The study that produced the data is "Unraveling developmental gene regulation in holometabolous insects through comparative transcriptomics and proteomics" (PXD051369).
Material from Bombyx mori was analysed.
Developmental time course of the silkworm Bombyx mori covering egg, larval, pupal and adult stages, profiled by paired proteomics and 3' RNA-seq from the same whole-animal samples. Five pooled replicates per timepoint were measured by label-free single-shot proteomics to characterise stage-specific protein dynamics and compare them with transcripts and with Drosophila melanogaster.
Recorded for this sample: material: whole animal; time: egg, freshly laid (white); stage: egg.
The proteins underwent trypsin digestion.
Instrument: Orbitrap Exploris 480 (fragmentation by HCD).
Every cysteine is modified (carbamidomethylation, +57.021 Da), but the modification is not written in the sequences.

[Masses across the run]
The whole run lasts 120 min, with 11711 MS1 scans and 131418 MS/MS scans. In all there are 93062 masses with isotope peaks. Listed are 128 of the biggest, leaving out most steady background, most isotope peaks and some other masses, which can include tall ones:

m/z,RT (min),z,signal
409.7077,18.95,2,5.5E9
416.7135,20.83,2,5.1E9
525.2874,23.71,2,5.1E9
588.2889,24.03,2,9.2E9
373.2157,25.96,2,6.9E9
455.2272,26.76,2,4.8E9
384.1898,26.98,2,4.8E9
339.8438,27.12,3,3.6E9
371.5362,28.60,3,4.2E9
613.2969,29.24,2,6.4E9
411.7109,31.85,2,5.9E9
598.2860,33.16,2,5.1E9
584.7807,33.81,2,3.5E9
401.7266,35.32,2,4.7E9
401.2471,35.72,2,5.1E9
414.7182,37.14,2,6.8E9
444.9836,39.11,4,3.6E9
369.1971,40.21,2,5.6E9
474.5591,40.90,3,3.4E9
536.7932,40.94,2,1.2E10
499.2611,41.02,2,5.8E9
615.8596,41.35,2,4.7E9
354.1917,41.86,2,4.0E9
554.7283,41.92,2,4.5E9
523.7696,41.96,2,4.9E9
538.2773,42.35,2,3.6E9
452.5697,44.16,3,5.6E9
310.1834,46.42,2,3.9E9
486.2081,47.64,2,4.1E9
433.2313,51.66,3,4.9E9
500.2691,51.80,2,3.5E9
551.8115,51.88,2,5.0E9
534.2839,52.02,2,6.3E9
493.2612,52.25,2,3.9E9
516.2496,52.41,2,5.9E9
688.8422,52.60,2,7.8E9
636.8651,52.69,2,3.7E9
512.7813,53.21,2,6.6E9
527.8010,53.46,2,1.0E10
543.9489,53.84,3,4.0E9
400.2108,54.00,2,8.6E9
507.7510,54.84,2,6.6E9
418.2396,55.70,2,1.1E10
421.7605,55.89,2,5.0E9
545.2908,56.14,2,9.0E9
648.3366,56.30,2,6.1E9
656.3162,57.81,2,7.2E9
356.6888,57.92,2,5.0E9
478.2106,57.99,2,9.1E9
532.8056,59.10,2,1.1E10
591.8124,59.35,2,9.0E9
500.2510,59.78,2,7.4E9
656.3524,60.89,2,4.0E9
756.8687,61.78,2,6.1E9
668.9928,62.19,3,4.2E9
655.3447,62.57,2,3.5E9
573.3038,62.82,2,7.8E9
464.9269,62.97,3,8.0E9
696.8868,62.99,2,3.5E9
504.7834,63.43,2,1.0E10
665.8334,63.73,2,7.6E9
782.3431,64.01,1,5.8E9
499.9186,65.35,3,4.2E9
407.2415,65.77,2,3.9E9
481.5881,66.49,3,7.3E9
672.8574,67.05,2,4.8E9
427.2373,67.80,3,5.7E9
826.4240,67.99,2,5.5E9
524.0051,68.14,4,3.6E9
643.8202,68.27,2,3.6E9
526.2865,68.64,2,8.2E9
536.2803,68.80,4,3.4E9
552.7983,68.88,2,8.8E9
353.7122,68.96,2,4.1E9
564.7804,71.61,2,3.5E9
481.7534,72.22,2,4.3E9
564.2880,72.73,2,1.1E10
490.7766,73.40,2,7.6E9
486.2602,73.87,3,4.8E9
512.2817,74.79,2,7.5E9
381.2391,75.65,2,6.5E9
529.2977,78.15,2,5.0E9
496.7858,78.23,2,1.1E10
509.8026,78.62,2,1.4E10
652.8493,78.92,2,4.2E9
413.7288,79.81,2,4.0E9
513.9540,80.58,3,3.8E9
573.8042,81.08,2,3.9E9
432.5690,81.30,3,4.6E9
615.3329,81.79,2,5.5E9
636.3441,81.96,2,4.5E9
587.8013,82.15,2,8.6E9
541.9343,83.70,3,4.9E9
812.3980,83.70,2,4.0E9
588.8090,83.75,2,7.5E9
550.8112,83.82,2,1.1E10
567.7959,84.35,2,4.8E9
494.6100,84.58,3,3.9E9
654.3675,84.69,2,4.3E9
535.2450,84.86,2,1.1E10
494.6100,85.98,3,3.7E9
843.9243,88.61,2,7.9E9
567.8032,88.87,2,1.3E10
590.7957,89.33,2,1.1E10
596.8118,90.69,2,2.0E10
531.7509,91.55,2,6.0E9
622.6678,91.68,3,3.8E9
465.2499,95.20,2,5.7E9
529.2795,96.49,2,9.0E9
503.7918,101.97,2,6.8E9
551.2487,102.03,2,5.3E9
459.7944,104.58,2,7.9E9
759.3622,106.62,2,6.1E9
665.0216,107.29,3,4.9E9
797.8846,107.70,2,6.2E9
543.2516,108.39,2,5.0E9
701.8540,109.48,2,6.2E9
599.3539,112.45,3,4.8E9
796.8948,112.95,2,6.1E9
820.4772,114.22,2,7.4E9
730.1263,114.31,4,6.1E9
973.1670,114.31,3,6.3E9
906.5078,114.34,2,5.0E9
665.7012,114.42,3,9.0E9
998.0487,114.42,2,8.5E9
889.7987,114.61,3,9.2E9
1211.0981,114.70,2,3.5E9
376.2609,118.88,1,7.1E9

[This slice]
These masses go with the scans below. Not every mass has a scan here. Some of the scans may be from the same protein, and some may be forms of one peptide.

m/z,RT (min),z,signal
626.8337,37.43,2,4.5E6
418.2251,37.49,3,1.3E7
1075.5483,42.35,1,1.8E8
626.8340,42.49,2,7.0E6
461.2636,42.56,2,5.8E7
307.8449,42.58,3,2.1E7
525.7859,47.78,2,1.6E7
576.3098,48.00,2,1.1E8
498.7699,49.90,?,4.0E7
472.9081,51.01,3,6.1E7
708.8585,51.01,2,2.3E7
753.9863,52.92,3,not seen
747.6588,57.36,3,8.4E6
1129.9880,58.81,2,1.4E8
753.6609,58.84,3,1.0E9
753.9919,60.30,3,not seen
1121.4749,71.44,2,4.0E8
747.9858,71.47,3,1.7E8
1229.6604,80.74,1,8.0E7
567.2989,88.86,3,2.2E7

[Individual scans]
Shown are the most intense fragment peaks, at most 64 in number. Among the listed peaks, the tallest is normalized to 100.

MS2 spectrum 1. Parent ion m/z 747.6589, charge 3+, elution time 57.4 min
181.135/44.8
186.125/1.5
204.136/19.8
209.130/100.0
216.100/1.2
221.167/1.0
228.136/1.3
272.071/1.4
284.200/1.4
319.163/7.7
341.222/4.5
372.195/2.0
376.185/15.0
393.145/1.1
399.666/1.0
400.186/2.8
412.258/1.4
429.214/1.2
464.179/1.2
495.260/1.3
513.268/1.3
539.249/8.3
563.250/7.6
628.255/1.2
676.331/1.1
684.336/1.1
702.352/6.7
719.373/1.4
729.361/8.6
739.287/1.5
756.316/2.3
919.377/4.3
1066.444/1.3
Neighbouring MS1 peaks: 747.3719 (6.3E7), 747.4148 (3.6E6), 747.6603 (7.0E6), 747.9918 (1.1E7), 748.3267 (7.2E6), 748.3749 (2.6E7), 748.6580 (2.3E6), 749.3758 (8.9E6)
Likeliest peptide: QCSQQTTLNNFYQD(-h2o)SCHK
ID confidence: 25%
Could also be: QCSQQTTLNNFYQDS(-h2o)CHK (15%); something unlisted (60%)
Peak assignments, taking the likeliest candidate:
- y5, 628.255
- y6, 756.316
- y7, 919.377
- y8, 1066.444
- y6-NH3, 739.287
- b2-NH3, 272.071

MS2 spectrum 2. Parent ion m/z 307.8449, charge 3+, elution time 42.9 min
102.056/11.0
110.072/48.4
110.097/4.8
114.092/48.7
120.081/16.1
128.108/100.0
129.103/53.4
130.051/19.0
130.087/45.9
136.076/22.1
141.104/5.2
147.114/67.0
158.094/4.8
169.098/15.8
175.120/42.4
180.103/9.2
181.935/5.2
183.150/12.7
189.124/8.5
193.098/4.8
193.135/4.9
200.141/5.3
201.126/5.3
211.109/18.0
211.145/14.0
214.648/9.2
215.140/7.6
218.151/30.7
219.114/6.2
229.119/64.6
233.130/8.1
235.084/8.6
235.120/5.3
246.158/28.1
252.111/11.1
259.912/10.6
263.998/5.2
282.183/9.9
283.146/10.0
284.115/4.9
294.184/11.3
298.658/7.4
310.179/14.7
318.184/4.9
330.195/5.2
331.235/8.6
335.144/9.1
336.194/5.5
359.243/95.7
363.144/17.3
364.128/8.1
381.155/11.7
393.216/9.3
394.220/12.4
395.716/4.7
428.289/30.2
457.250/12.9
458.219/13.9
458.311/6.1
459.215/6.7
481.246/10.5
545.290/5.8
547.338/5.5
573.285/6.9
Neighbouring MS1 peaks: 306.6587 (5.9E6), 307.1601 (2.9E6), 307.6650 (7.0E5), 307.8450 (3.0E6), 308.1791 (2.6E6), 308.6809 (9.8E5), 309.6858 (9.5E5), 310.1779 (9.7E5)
Likeliest peptide: LENHPLAK
ID confidence: 98%
Peak assignments:
- y1, 147.114
- y2, 218.151
- y3, 331.235
- y4, 428.289
- y4^2, 214.648
- y1-H2O, 129.103
- y1-NH3, 130.087
- y2-H2O, 200.141
- y2-NH3, 201.126
- y7-H2O^2, 395.716
- b5-H2O, 573.285
- a2, 215.140
- internal PLA, 282.183
- internal ENH-H2O, 363.144
- internal ENH, 381.155
- E immonium, 102.056
- H immonium, 110.072

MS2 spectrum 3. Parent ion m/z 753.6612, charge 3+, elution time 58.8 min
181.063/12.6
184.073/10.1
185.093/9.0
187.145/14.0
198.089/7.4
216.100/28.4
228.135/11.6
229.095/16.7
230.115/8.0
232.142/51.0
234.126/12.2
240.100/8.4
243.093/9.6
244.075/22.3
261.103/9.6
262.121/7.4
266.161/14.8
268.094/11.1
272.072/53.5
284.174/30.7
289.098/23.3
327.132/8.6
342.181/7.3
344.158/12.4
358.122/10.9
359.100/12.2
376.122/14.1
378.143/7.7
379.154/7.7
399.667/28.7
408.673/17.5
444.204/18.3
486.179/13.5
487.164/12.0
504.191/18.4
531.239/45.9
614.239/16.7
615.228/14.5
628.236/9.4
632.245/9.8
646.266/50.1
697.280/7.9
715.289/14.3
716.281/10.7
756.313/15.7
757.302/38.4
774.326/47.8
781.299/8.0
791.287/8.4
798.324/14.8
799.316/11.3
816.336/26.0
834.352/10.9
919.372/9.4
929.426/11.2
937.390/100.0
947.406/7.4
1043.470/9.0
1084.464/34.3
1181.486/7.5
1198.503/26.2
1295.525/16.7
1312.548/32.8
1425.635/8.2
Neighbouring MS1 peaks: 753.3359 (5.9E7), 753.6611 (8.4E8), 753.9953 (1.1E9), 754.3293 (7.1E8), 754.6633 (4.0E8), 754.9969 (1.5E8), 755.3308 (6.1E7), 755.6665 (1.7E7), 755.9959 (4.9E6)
Likeliest peptide: QCSQQTTLNNFYQDSCHK
ID confidence: 99%
Peak assignments:
- y2, 284.174
- y3, 444.204
- y4, 531.239
- y5, 646.266
- y6, 774.326
- y7, 937.390
- y8, 1084.464
- y9, 1198.503
- y10, 1312.548
- y11, 1425.635
- b2, 289.098
- b4, 504.191
- b5, 632.245
- b7, 834.352
- y2-H2O, 266.161
- y6-H2O, 756.313
- y6-NH3, 757.302
- y6-NH3^2, 379.154
- y7-H2O, 919.372
- y9-NH3, 1181.486
- y10-NH3, 1295.525
- b2-NH3, 272.072
- b3-H2O, 358.122
- b4-H2O, 486.179
- b4-NH3, 487.164
- b5-H2O, 614.239
- b5-NH3, 615.228
- b6-H2O, 715.289
- b7-H2O, 816.336
- b8-H2O, 929.426
- b9-H2O, 1043.470
- a2, 261.103
- internal SQ-H2O, 198.089
- internal SQ, 216.100
- internal LN, 228.135
- internal NN, 229.095
- internal QT, 230.115
- internal NF-CO, 234.126
- internal NF, 262.121
- internal LNN, 342.181
- internal SQQ, 344.158

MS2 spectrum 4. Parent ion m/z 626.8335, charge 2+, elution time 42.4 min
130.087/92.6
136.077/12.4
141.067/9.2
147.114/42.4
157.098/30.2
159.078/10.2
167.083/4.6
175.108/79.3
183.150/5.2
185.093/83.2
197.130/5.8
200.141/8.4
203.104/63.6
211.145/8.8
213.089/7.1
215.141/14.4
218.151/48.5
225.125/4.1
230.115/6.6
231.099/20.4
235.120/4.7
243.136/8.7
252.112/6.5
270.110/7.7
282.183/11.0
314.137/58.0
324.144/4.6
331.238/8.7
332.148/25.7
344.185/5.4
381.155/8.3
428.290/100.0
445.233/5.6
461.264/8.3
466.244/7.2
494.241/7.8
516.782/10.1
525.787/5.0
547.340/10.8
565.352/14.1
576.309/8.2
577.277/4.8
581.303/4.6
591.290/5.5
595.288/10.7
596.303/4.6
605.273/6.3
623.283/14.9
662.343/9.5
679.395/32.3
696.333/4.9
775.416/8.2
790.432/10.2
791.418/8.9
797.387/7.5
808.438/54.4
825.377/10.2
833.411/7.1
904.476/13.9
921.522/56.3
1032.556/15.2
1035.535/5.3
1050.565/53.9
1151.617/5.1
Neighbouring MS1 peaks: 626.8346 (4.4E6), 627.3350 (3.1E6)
Compared with scan 2, the neutral mass is about 331.14 Da heavier. The peaks in common include that scan's y1, y2, y3 and y4.
Likeliest peptide: TTELENHPLAK
ID confidence: 99%
Peak assignments:
- y1, 147.114
- y2, 218.151
- y3, 331.238
- y4, 428.290
- y5, 565.352
- y6, 679.395
- y7, 808.438
- y8, 921.522
- y8^2, 461.264
- y9, 1050.565
- y9^2, 525.787
- y10, 1151.617
- y10^2, 576.309
- b2, 203.104
- b3, 332.148
- b4, 445.233
- b7, 825.377
- y1-NH3, 130.087
- y2-H2O, 200.141
- y7-H2O, 790.432
- y7-NH3, 791.418
- y9-H2O, 1032.556
- y9-H2O^2, 516.782
- b2-H2O, 185.093
- b3-H2O, 314.137
- a2, 175.108
- a7, 797.387
- internal PL-CO, 183.150
- internal PL, 211.145
- internal TE-H2O, 213.089
- internal EL-CO, 215.141
- internal EL-H2O, 225.125
- internal TE, 231.099
- internal HP, 235.120
- internal EL, 243.136
- internal NH, 252.112
- internal PLA, 282.183
- internal TEL, 344.185
- internal ENH, 381.155
- internal LENH, 494.241

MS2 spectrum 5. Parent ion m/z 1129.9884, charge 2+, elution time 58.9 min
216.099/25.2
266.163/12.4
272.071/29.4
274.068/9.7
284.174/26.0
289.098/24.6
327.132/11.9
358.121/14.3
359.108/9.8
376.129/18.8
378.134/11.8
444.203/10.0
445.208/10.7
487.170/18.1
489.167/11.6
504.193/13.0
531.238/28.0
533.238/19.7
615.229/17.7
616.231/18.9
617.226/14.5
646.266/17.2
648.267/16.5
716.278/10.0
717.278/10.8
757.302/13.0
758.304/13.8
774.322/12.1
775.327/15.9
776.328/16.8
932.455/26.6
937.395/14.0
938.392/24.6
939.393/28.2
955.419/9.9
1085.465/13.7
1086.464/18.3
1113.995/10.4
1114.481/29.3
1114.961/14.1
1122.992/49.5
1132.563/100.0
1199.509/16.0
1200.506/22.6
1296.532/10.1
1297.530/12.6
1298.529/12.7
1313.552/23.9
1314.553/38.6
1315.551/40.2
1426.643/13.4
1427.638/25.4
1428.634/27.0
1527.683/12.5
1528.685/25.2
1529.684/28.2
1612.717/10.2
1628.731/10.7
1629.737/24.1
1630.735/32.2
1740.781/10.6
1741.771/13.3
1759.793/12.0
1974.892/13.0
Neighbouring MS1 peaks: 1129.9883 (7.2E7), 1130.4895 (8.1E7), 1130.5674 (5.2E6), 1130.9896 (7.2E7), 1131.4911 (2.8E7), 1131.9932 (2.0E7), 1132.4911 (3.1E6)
Same neutral mass as scan 3, at another charge and at about the same time. The peaks in common include scan 3's b2, b4, y2, y3, y4, y5, y6 and y7.
Likeliest peptide: QCSQQTTLNNFYQDSCHK
ID confidence: 99%
Peak assignments:
- y2, 284.174
- y3, 444.203
- y4, 531.238
- y5, 646.266
- y6, 774.322
- y7, 937.395
- b2, 289.098
- b3, 376.129
- b4, 504.193
- y2-H2O, 266.163
- y6-NH3, 757.302
- y10-NH3^2, 648.267
- b2-NH3, 272.071
- b3-H2O, 358.121
- b3-NH3, 359.108
- b4-NH3, 487.170
- b5-NH3, 615.229
- b6-NH3, 716.278
- internal SQQT, 445.208

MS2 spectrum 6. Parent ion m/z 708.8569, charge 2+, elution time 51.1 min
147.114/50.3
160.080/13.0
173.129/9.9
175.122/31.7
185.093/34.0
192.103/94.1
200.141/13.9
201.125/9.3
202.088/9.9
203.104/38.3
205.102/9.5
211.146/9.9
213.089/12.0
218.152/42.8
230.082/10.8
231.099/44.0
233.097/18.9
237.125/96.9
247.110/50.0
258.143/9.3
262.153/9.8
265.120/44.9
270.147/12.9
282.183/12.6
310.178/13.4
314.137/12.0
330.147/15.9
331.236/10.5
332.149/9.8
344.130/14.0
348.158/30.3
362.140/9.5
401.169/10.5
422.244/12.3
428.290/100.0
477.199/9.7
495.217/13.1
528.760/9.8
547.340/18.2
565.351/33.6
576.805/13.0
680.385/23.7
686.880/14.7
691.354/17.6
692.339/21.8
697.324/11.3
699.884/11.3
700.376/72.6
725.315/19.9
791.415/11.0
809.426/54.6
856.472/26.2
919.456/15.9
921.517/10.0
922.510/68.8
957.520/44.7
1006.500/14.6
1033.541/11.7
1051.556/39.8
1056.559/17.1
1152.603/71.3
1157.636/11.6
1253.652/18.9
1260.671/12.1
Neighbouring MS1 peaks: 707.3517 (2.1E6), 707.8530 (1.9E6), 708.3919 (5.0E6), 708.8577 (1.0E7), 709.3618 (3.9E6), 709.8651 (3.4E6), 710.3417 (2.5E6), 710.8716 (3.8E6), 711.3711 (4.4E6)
Against scan 4, the neutral mass is about 164.05 Da heavier. Recurring here: that scan's y1, y2, y3, y4 and y5.
Likeliest peptide: YTTELEN(deam)HPLAK
ID confidence: 99%
Peak assignments:
- y1, 147.114
- y2, 218.152
- y3, 331.236
- y4, 428.290
- y5, 565.351
- y6, 680.385
- y7, 809.426
- y8, 922.510
- y9, 1051.556
- y10, 1152.603
- y10^2, 576.805
- y11, 1253.652
- b2, 265.120
- b4, 495.217
- y2-H2O, 200.141
- y2-NH3, 201.125
- y7-H2O, 791.415
- y9-H2O, 1033.541
- b2-H2O, 247.110
- b3-H2O, 348.158
- b4-H2O, 477.199
- a2, 237.125
- internal TT-H2O, 185.093
- internal TT, 203.104
- internal PL, 211.146
- internal TE-H2O, 213.089
- internal TE, 231.099
- internal PLA, 282.183
- internal TTE-H2O, 314.137
- internal TTE, 332.149

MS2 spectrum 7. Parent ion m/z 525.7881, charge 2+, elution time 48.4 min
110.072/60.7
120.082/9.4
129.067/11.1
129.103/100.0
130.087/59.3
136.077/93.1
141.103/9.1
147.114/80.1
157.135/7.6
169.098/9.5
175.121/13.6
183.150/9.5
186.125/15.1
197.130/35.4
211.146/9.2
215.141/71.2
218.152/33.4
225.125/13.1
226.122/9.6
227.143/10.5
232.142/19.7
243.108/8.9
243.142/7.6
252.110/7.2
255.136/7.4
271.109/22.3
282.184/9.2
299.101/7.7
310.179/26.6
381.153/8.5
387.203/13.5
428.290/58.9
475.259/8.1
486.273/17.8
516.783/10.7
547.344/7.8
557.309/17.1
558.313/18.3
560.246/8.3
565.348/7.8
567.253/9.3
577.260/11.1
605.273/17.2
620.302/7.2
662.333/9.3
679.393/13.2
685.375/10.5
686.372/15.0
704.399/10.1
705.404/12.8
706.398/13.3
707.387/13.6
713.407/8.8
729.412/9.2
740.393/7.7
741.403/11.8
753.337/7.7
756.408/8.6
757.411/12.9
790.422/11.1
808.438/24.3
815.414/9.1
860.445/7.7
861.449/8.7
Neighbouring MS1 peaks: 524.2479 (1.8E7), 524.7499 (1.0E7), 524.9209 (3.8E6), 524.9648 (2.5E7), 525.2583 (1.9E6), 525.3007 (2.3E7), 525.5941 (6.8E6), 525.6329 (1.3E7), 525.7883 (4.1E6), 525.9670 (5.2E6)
Relative to scan 2, this peptide measures about 129.05 Da heavier. The peaks in common include scan 2's y1, y2 and y4.
Likeliest peptide: ELENHPLAK
ID confidence: 99%
Peak assignments:
- y1, 147.114
- y2, 218.152
- y4, 428.290
- y5, 565.348
- y6, 679.393
- y7, 808.438
- y1-H2O, 129.103
- y1-NH3, 130.087
- y7-H2O, 790.422
- b2-H2O, 225.125
- b5-H2O, 605.273
- b7-H2O, 815.414
- a2, 215.141
- prec-H2O^2, 516.783
- internal PLA, 282.184
- internal ENH, 381.153
- H immonium, 110.072

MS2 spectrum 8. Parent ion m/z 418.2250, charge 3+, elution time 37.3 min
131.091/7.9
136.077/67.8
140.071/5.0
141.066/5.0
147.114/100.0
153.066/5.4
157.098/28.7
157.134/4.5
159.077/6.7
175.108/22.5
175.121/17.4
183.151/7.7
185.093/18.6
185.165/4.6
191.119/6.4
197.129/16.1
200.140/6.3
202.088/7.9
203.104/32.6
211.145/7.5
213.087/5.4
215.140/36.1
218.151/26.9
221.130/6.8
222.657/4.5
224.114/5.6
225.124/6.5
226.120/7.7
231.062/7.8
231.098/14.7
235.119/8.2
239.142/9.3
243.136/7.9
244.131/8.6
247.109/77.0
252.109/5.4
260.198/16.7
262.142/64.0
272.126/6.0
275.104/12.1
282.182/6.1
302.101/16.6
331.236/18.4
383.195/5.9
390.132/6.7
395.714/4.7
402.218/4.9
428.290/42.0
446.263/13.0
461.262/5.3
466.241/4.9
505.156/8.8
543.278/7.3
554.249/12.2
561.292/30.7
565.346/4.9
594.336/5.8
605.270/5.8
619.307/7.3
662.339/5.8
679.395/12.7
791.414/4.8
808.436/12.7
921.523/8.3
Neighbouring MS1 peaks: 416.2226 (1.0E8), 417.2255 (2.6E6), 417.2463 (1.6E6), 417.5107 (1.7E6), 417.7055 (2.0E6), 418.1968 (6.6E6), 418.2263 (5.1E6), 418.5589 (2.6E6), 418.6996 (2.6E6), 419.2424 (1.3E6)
Same neutral mass as scan 4, in a different charge state, but 5 min earlier. The peaks in common include scan 4's y2, y3, y4, y5, y6, y7, y8 and y8^2.
Likeliest peptide: TTELENHPLAK
ID confidence: 99%
Peak assignments:
- y1, 147.114
- y2, 218.151
- y3, 331.236
- y4, 428.290
- y5, 565.346
- y6, 679.395
- y7, 808.436
- y8, 921.523
- y8^2, 461.262
- b2, 203.104
- y2-H2O, 200.140
- y7-NH3, 791.414
- y7-H2O^2, 395.714
- b2-H2O, 185.093
- a2, 175.108
- internal PLA, 282.182

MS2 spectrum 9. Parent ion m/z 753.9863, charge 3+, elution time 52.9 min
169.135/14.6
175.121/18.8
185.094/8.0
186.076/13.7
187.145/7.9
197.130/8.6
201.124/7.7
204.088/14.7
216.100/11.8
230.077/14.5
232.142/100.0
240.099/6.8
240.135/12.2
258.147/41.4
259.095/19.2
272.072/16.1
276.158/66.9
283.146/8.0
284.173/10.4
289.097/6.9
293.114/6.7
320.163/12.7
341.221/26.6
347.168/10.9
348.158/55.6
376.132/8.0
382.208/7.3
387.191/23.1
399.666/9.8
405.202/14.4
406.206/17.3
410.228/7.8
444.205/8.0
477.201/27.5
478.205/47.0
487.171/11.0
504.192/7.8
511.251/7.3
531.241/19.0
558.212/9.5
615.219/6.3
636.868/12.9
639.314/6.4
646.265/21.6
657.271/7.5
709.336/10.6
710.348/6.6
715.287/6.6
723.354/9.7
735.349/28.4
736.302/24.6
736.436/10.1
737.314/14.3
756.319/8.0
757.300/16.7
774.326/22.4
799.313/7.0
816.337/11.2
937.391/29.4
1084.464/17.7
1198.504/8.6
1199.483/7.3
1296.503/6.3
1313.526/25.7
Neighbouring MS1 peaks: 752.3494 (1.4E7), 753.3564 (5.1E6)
Relative to scan 5, the neutral mass is about 0.97 Da heavier. The peaks in common include scan 5's b3, b4, y2, y3, y4, y5, y6 and y7.
Likeliest peptide: QCSQQTTLNN(deam)FYQDSCHK
ID confidence: 50%
Could also be: QCSQQTTLN(deam)NFYQDSCHK (50%)
Peak assignments, taking the likeliest candidate:
- y2, 284.173
- y3, 444.205
- y4, 531.241
- y5, 646.265
- y6, 774.326
- y7, 937.391
- y8, 1084.464
- y9, 1199.483
- y10, 1313.526
- y10^2, 657.271
- b2, 289.097
- b3, 376.132
- b4, 504.192
- y6-H2O, 756.319
- y6-NH3, 757.300
- y10-NH3, 1296.503
- b2-NH3, 272.072
- b4-NH3, 487.171
- b5-NH3, 615.219
- b6-H2O, 715.287
- b7-H2O, 816.337

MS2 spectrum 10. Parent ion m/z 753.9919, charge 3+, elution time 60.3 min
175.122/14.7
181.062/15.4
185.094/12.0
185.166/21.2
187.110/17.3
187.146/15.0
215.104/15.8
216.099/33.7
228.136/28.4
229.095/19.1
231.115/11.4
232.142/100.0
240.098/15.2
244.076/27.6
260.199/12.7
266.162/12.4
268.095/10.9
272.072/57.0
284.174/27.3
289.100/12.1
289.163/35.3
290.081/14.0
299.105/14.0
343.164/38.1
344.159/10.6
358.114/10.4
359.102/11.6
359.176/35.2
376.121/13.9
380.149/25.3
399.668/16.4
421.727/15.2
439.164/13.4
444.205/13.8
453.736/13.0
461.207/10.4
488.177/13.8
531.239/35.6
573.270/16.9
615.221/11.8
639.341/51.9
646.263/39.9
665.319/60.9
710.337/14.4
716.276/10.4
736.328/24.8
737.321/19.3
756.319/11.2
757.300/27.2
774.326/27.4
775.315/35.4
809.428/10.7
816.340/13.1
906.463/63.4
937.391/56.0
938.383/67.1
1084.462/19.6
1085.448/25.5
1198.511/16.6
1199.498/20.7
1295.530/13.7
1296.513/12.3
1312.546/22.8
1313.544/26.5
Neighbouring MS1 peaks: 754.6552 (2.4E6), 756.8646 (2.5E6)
Likeliest peptide: QCSQQTTLN(deam)NFYQDSCHK
ID confidence: 35%
Could also be: QCSQQTTLNNFYQDSCHK at M+1 (30%); QCSQQTTLNN(deam)FYQDSCHK (30%)
Peak assignments, taking the likeliest candidate:
- y2, 284.174
- y3, 444.205
- y4, 531.239
- y5, 646.263
- y6, 774.326
- y7, 937.391
- y8, 1084.462
- y9, 1198.511
- y10, 1313.544
- b2, 289.100
- y2-H2O, 266.162
- y6-H2O, 756.319
- y6-NH3, 757.300
- y10-H2O, 1295.530
- y10-NH3, 1296.513
- b2-NH3, 272.072
- b3-NH3, 359.102
- b5-NH3, 615.221
- b6-NH3, 716.276
- b7-H2O, 816.340
- internal LN(deam)N, 343.164
- internal SQQ, 344.159

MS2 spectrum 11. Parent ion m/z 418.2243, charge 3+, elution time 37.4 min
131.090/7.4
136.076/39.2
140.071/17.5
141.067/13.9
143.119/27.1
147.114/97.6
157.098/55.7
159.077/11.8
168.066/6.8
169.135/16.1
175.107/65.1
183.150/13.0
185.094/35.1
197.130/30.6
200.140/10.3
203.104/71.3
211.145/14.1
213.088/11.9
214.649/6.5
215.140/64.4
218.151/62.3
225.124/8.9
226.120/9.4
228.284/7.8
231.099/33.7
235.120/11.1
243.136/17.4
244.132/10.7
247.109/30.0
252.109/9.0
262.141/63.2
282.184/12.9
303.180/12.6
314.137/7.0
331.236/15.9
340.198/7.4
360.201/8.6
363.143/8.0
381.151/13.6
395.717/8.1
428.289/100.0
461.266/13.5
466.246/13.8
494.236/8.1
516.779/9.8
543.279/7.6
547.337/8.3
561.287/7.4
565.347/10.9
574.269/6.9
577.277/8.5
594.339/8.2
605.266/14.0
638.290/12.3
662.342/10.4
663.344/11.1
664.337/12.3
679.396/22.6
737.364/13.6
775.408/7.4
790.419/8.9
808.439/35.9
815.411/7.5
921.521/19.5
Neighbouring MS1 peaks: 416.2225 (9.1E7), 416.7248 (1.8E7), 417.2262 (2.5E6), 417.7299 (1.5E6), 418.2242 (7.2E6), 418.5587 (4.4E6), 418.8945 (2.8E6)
The same neutral mass as scan 4, in a different charge state, but 5 min earlier. Shared peaks include that scan's y2, y3, y4, y5, y6, y7, y8 and y8^2.
Likeliest peptide: TTELENHPLAK
ID confidence: 99%
Peak assignments:
- y1, 147.114
- y2, 218.151
- y3, 331.236
- y4, 428.289
- y4^2, 214.649
- y5, 565.347
- y6, 679.396
- y6^2, 340.198
- y7, 808.439
- y8, 921.521
- y8^2, 461.266
- b2, 203.104
- b5, 574.269
- y2-H2O, 200.140
- y7-H2O, 790.419
- y7-H2O^2, 395.717
- y9-H2O^2, 516.779
- b2-H2O, 185.094
- b3-H2O, 314.137
- a2, 175.107
- internal PL-CO, 183.150
- internal PL, 211.145
- internal TE-H2O, 213.088
- internal EL-CO, 215.140
- internal EL-H2O, 225.124
- internal TE, 231.099
- internal HP, 235.120
- internal EL, 243.136
- internal NH, 252.109
- internal PLA, 282.184
- internal LENH, 494.236

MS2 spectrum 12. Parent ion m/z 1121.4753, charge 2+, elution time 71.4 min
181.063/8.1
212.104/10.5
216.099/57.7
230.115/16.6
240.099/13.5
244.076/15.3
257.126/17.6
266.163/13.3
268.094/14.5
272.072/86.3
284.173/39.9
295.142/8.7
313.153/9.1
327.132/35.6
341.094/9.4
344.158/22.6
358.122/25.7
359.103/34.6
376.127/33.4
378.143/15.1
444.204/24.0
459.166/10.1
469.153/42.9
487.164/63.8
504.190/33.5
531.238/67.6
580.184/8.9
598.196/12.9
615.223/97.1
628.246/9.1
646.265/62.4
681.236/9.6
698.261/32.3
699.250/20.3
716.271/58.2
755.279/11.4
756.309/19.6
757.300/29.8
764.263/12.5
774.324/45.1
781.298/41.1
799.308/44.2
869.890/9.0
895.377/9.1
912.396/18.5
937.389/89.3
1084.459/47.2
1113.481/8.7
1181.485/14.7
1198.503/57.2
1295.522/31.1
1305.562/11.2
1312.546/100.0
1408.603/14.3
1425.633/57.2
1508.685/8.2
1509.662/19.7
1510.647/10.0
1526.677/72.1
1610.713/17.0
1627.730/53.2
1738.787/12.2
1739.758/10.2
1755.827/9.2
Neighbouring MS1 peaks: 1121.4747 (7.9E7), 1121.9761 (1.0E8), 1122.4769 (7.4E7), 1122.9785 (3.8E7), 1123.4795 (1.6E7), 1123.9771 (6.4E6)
Relative to scan 3, the neutral mass is about 17.03 Da lighter. The peaks in common include scan 3's y4, y5, y6, y7, y8, y9, y10 and y11. Shifted by that mass: that scan's b2 to 272.072, b4 to 487.164, b5 to 615.223.
Likeliest peptide: (pyro)-QCSQQTTLNNFYQDSCHK
ID confidence: 99%
Peak assignments:
- y2, 284.173
- y3, 444.204
- y4, 531.238
- y5, 646.265
- y6, 774.324
- y7, 937.389
- y8, 1084.459
- y9, 1198.503
- y10, 1312.546
- y11, 1425.633
- y12, 1526.677
- y13, 1627.730
- b2, 272.072
- b3, 359.103
- b4, 487.164
- b5, 615.223
- b6, 716.271
- b11, 1305.562
- y2-H2O, 266.163
- y6-H2O, 756.309
- y6-NH3, 757.300
- y9-NH3, 1181.485
- y10-NH3, 1295.522
- y11-NH3, 1408.603
- y12-NH3, 1509.662
- y13-NH3, 1610.713
- y14-NH3^2, 869.890
- b3-H2O, 341.094
- b4-H2O, 469.153
- b5-NH3, 598.196
- b6-H2O, 698.261
- b6-NH3, 699.250
- b7-H2O, 799.308
- b8-H2O, 912.396
- a2, 244.076
- a4, 459.166
- internal QT-H2O, 212.104
- internal SQ, 216.099
- internal QT, 230.115
- internal QQ, 257.126
- internal SQQ, 344.158
- internal CSQQ, 504.190

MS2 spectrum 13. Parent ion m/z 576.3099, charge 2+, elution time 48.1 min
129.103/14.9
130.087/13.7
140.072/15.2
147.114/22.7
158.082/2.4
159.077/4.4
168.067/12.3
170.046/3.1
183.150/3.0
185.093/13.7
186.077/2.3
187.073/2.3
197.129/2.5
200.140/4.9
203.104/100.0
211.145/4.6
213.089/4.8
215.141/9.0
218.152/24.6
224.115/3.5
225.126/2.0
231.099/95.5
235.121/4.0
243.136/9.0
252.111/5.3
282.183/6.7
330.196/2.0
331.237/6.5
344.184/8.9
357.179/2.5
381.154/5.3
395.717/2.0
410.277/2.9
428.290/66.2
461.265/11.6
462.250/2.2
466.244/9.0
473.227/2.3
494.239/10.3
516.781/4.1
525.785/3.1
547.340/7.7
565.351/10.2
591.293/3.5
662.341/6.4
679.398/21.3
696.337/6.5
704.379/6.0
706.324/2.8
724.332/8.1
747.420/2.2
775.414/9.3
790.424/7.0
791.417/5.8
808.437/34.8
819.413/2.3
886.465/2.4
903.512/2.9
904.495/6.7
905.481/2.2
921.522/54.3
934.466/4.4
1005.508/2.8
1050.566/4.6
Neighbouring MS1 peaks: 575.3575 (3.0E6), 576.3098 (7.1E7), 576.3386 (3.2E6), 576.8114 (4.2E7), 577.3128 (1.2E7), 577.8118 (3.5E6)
Compared with scan 7, the neutral mass is about 101.04 Da heavier. Recurring here: that scan's y1, y2, y4, y5, y6 and y7.
Likeliest peptide: TELENHPLAK
ID confidence: 99%
Peak assignments:
- y1, 147.114
- y2, 218.152
- y3, 331.237
- y4, 428.290
- y5, 565.351
- y6, 679.398
- y7, 808.437
- y8, 921.522
- y8^2, 461.265
- y9, 1050.566
- y9^2, 525.785
- b2, 231.099
- b3, 344.184
- b4, 473.227
- b6, 724.332
- b8, 934.466
- b9, 1005.508
- y1-H2O, 129.103
- y1-NH3, 130.087
- y2-H2O, 200.140
- y4-H2O, 410.277
- y7-H2O, 790.424
- y7-NH3, 791.417
- y7-H2O^2, 395.717
- y8-H2O, 903.512
- y8-NH3, 904.495
- y9-H2O^2, 516.781
- b2-H2O, 213.089
- b6-H2O, 706.324
- a2, 203.104
- a6, 696.337
- internal PL-CO, 183.150
- internal PL, 211.145
- internal EL-CO, 215.141
- internal NH-CO, 224.115
- internal EL-H2O, 225.126
- internal HP, 235.121
- internal EL, 243.136
- internal NH, 252.111
- internal PLA, 282.183
- internal LEN, 357.179
- internal ENH, 381.154
- internal NHPL, 462.250
- internal LENH, 494.239

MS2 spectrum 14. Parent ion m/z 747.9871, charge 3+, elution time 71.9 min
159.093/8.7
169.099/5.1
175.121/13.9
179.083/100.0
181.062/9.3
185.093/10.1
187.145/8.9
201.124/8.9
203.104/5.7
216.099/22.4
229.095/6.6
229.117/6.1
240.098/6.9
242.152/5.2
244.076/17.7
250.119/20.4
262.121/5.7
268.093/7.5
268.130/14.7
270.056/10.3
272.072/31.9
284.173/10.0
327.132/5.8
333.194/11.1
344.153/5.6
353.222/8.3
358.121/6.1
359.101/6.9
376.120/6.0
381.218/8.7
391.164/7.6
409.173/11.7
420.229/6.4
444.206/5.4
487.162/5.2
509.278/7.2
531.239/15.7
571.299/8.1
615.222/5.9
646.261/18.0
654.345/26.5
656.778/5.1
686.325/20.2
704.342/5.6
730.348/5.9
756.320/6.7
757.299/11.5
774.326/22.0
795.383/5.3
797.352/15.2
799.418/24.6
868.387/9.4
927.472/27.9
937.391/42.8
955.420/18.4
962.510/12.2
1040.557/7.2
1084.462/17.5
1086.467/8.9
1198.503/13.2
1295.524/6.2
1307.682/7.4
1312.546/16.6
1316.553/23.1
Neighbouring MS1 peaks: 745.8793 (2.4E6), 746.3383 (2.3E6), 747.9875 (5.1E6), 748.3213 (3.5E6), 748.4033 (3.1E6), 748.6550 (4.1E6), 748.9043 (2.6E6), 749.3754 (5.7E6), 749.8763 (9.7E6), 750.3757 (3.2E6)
Same neutral mass as scan 12, at another charge and at about the same time. Shared peaks include scan 12's y3, y4, y5, y6, y7, y8, y9 and y10.
Likeliest peptide: (pyro)-QCSQQTTLNNFYQDSCHK
ID confidence: 99%
Peak assignments:
- y2, 284.173
- y3, 444.206
- y4, 531.239
- y5, 646.261
- y6, 774.326
- y7, 937.391
- y8, 1084.462
- y9, 1198.503
- y10, 1312.546
- y10^2, 656.778
- b2, 272.072
- b3, 359.101
- b4, 487.162
- b5, 615.222
- y6-H2O, 756.320
- y6-NH3, 757.299
- y10-NH3, 1295.524
- a2, 244.076

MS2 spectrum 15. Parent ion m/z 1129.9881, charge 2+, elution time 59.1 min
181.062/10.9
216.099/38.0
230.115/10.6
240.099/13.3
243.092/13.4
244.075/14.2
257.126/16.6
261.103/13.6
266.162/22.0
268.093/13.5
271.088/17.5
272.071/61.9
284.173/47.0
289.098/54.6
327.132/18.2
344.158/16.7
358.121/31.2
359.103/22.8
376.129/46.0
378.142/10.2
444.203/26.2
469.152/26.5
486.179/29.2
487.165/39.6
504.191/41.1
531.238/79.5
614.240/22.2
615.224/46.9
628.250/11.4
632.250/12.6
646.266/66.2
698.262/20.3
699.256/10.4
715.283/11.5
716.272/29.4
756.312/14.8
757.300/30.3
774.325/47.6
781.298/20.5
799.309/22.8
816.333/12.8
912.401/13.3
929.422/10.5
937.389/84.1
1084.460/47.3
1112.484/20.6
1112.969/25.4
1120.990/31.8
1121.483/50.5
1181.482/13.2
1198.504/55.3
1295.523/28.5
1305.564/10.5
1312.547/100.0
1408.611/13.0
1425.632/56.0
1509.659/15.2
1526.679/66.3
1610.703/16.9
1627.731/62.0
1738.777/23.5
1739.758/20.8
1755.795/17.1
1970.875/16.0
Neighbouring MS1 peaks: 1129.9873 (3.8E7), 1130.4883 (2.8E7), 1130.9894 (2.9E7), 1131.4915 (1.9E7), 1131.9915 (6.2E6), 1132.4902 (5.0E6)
The same neutral mass as scan 3, at another charge and at about the same time. The peaks in common include scan 3's y4, y5, y6, y7, y8, y9, y10 and y11.
Likeliest peptide: QCSQQTTLNNFYQDSCHK
ID confidence: 99%
Peak assignments:
- y2, 284.173
- y3, 444.203
- y4, 531.238
- y5, 646.266
- y6, 774.325
- y7, 937.389
- y8, 1084.460
- y9, 1198.504
- y10, 1312.547
- y11, 1425.632
- y12, 1526.679
- y13, 1627.731
- y14, 1755.795
- y16, 1970.875
- b2, 289.098
- b3, 376.129
- b4, 504.191
- b5, 632.250
- y2-H2O, 266.162
- y5-H2O, 628.250
- y6-H2O, 756.312
- y6-NH3, 757.300
- y9-NH3, 1181.482
- y10-NH3, 1295.523
- y11-NH3, 1408.611
- y12-NH3, 1509.659
- y13-NH3, 1610.703
- b2-H2O, 271.088
- b2-NH3, 272.071
- b3-H2O, 358.121
- b3-NH3, 359.103
- b4-H2O, 486.179
- b4-NH3, 487.165
- b5-H2O, 614.240
- b5-NH3, 615.224
- b6-H2O, 715.283
- b6-NH3, 716.272
- b7-H2O, 816.333
- b8-H2O, 929.422
- b11-NH3, 1305.564
- a2, 261.103
- prec-H2O^2, 1120.990
- prec-NH3^2, 1121.483
- internal SQ, 216.099
- internal QT, 230.115
- internal QQ, 257.126
- internal SQQ, 344.158

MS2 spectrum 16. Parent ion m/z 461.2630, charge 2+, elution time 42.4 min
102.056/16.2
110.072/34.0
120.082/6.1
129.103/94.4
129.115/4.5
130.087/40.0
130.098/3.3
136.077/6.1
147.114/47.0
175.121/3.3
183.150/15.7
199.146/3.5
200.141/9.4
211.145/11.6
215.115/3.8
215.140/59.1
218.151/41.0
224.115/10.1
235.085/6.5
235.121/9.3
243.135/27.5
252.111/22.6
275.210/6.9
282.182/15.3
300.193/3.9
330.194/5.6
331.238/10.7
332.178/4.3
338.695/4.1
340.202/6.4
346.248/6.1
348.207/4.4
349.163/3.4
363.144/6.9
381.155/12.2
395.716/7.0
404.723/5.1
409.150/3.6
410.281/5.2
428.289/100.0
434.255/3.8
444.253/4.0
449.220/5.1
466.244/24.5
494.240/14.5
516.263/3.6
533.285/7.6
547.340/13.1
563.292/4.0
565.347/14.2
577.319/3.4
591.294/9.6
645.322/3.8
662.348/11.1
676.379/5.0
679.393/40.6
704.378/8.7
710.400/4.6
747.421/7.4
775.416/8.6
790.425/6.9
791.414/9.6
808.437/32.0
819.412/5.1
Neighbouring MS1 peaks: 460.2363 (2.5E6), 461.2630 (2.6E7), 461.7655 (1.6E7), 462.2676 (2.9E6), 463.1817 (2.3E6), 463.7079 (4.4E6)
The same neutral mass as scan 2, in a different charge state. The peaks in common include that scan's y1, y2, y3 and y4.
Likeliest peptide: LENHPLAK
ID confidence: 99%
Peak assignments:
- y1, 147.114
- y2, 218.151
- y3, 331.238
- y4, 428.289
- y5, 565.347
- y6, 679.393
- y6^2, 340.202
- y7, 808.437
- y7^2, 404.723
- b2, 243.135
- b4, 494.240
- b5, 591.294
- b6, 704.378
- b7, 775.416
- y1-H2O, 129.103
- y1-NH3, 130.087
- y2-H2O, 200.141
- y4-H2O, 410.281
- y7-H2O, 790.425
- y7-NH3, 791.414
- y7-H2O^2, 395.716
- a2, 215.140
- a4, 466.244
- a6, 676.379
- a7, 747.421
- internal PL-CO, 183.150
- internal PL, 211.145
- internal NH-CO, 224.115
- internal HP, 235.121
- internal NH, 252.111
- internal PLA, 282.182
- internal HPL, 348.207
- internal NHP, 349.163
- internal ENH-H2O, 363.144
- internal ENH, 381.155
- E immonium, 102.056
- H immonium, 110.072

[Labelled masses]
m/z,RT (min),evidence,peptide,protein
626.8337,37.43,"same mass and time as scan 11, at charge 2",TTELENHPLAK,VG
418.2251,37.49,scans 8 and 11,TTELENHPLAK,VG
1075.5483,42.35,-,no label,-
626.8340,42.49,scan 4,TTELENHPLAK,VG
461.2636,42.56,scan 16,LENHPLAK,VG
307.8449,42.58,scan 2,LENHPLAK,VG
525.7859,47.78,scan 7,ELENHPLAK,VG
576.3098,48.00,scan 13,TELENHPLAK,VG
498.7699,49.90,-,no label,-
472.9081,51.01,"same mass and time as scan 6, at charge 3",YTTELEN(deam)HPLAK,VG
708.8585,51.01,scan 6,YTTELEN(deam)HPLAK,VG
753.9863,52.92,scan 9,QCSQQTTLNN(deam)FYQDSCHK (site uncertain),VG
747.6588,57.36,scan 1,QCSQQTTLNNFYQD(-h2o)SCHK (only a guess),"VG, if the peptide is right"
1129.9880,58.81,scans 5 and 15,QCSQQTTLNNFYQDSCHK,VG
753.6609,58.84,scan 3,QCSQQTTLNNFYQDSCHK,VG
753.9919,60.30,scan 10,QCSQQTTLN(deam)NFYQDSCHK (modification uncertain),VG
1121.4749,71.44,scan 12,(pyro)-QCSQQTTLNNFYQDSCHK,VG
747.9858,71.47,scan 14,(pyro)-QCSQQTTLNNFYQDSCHK,VG
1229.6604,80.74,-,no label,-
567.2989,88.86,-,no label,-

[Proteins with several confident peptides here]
- Scans 2, 3, 4, 5, 6, 7, 8, 9, 10, 11, 12, 13, 14, 15 and 16: 6 peptides of Vitellogenin (VG, Q27309). These scans cover residues 1302-1331 of its 1782 residues. Scan 1 may belong here too.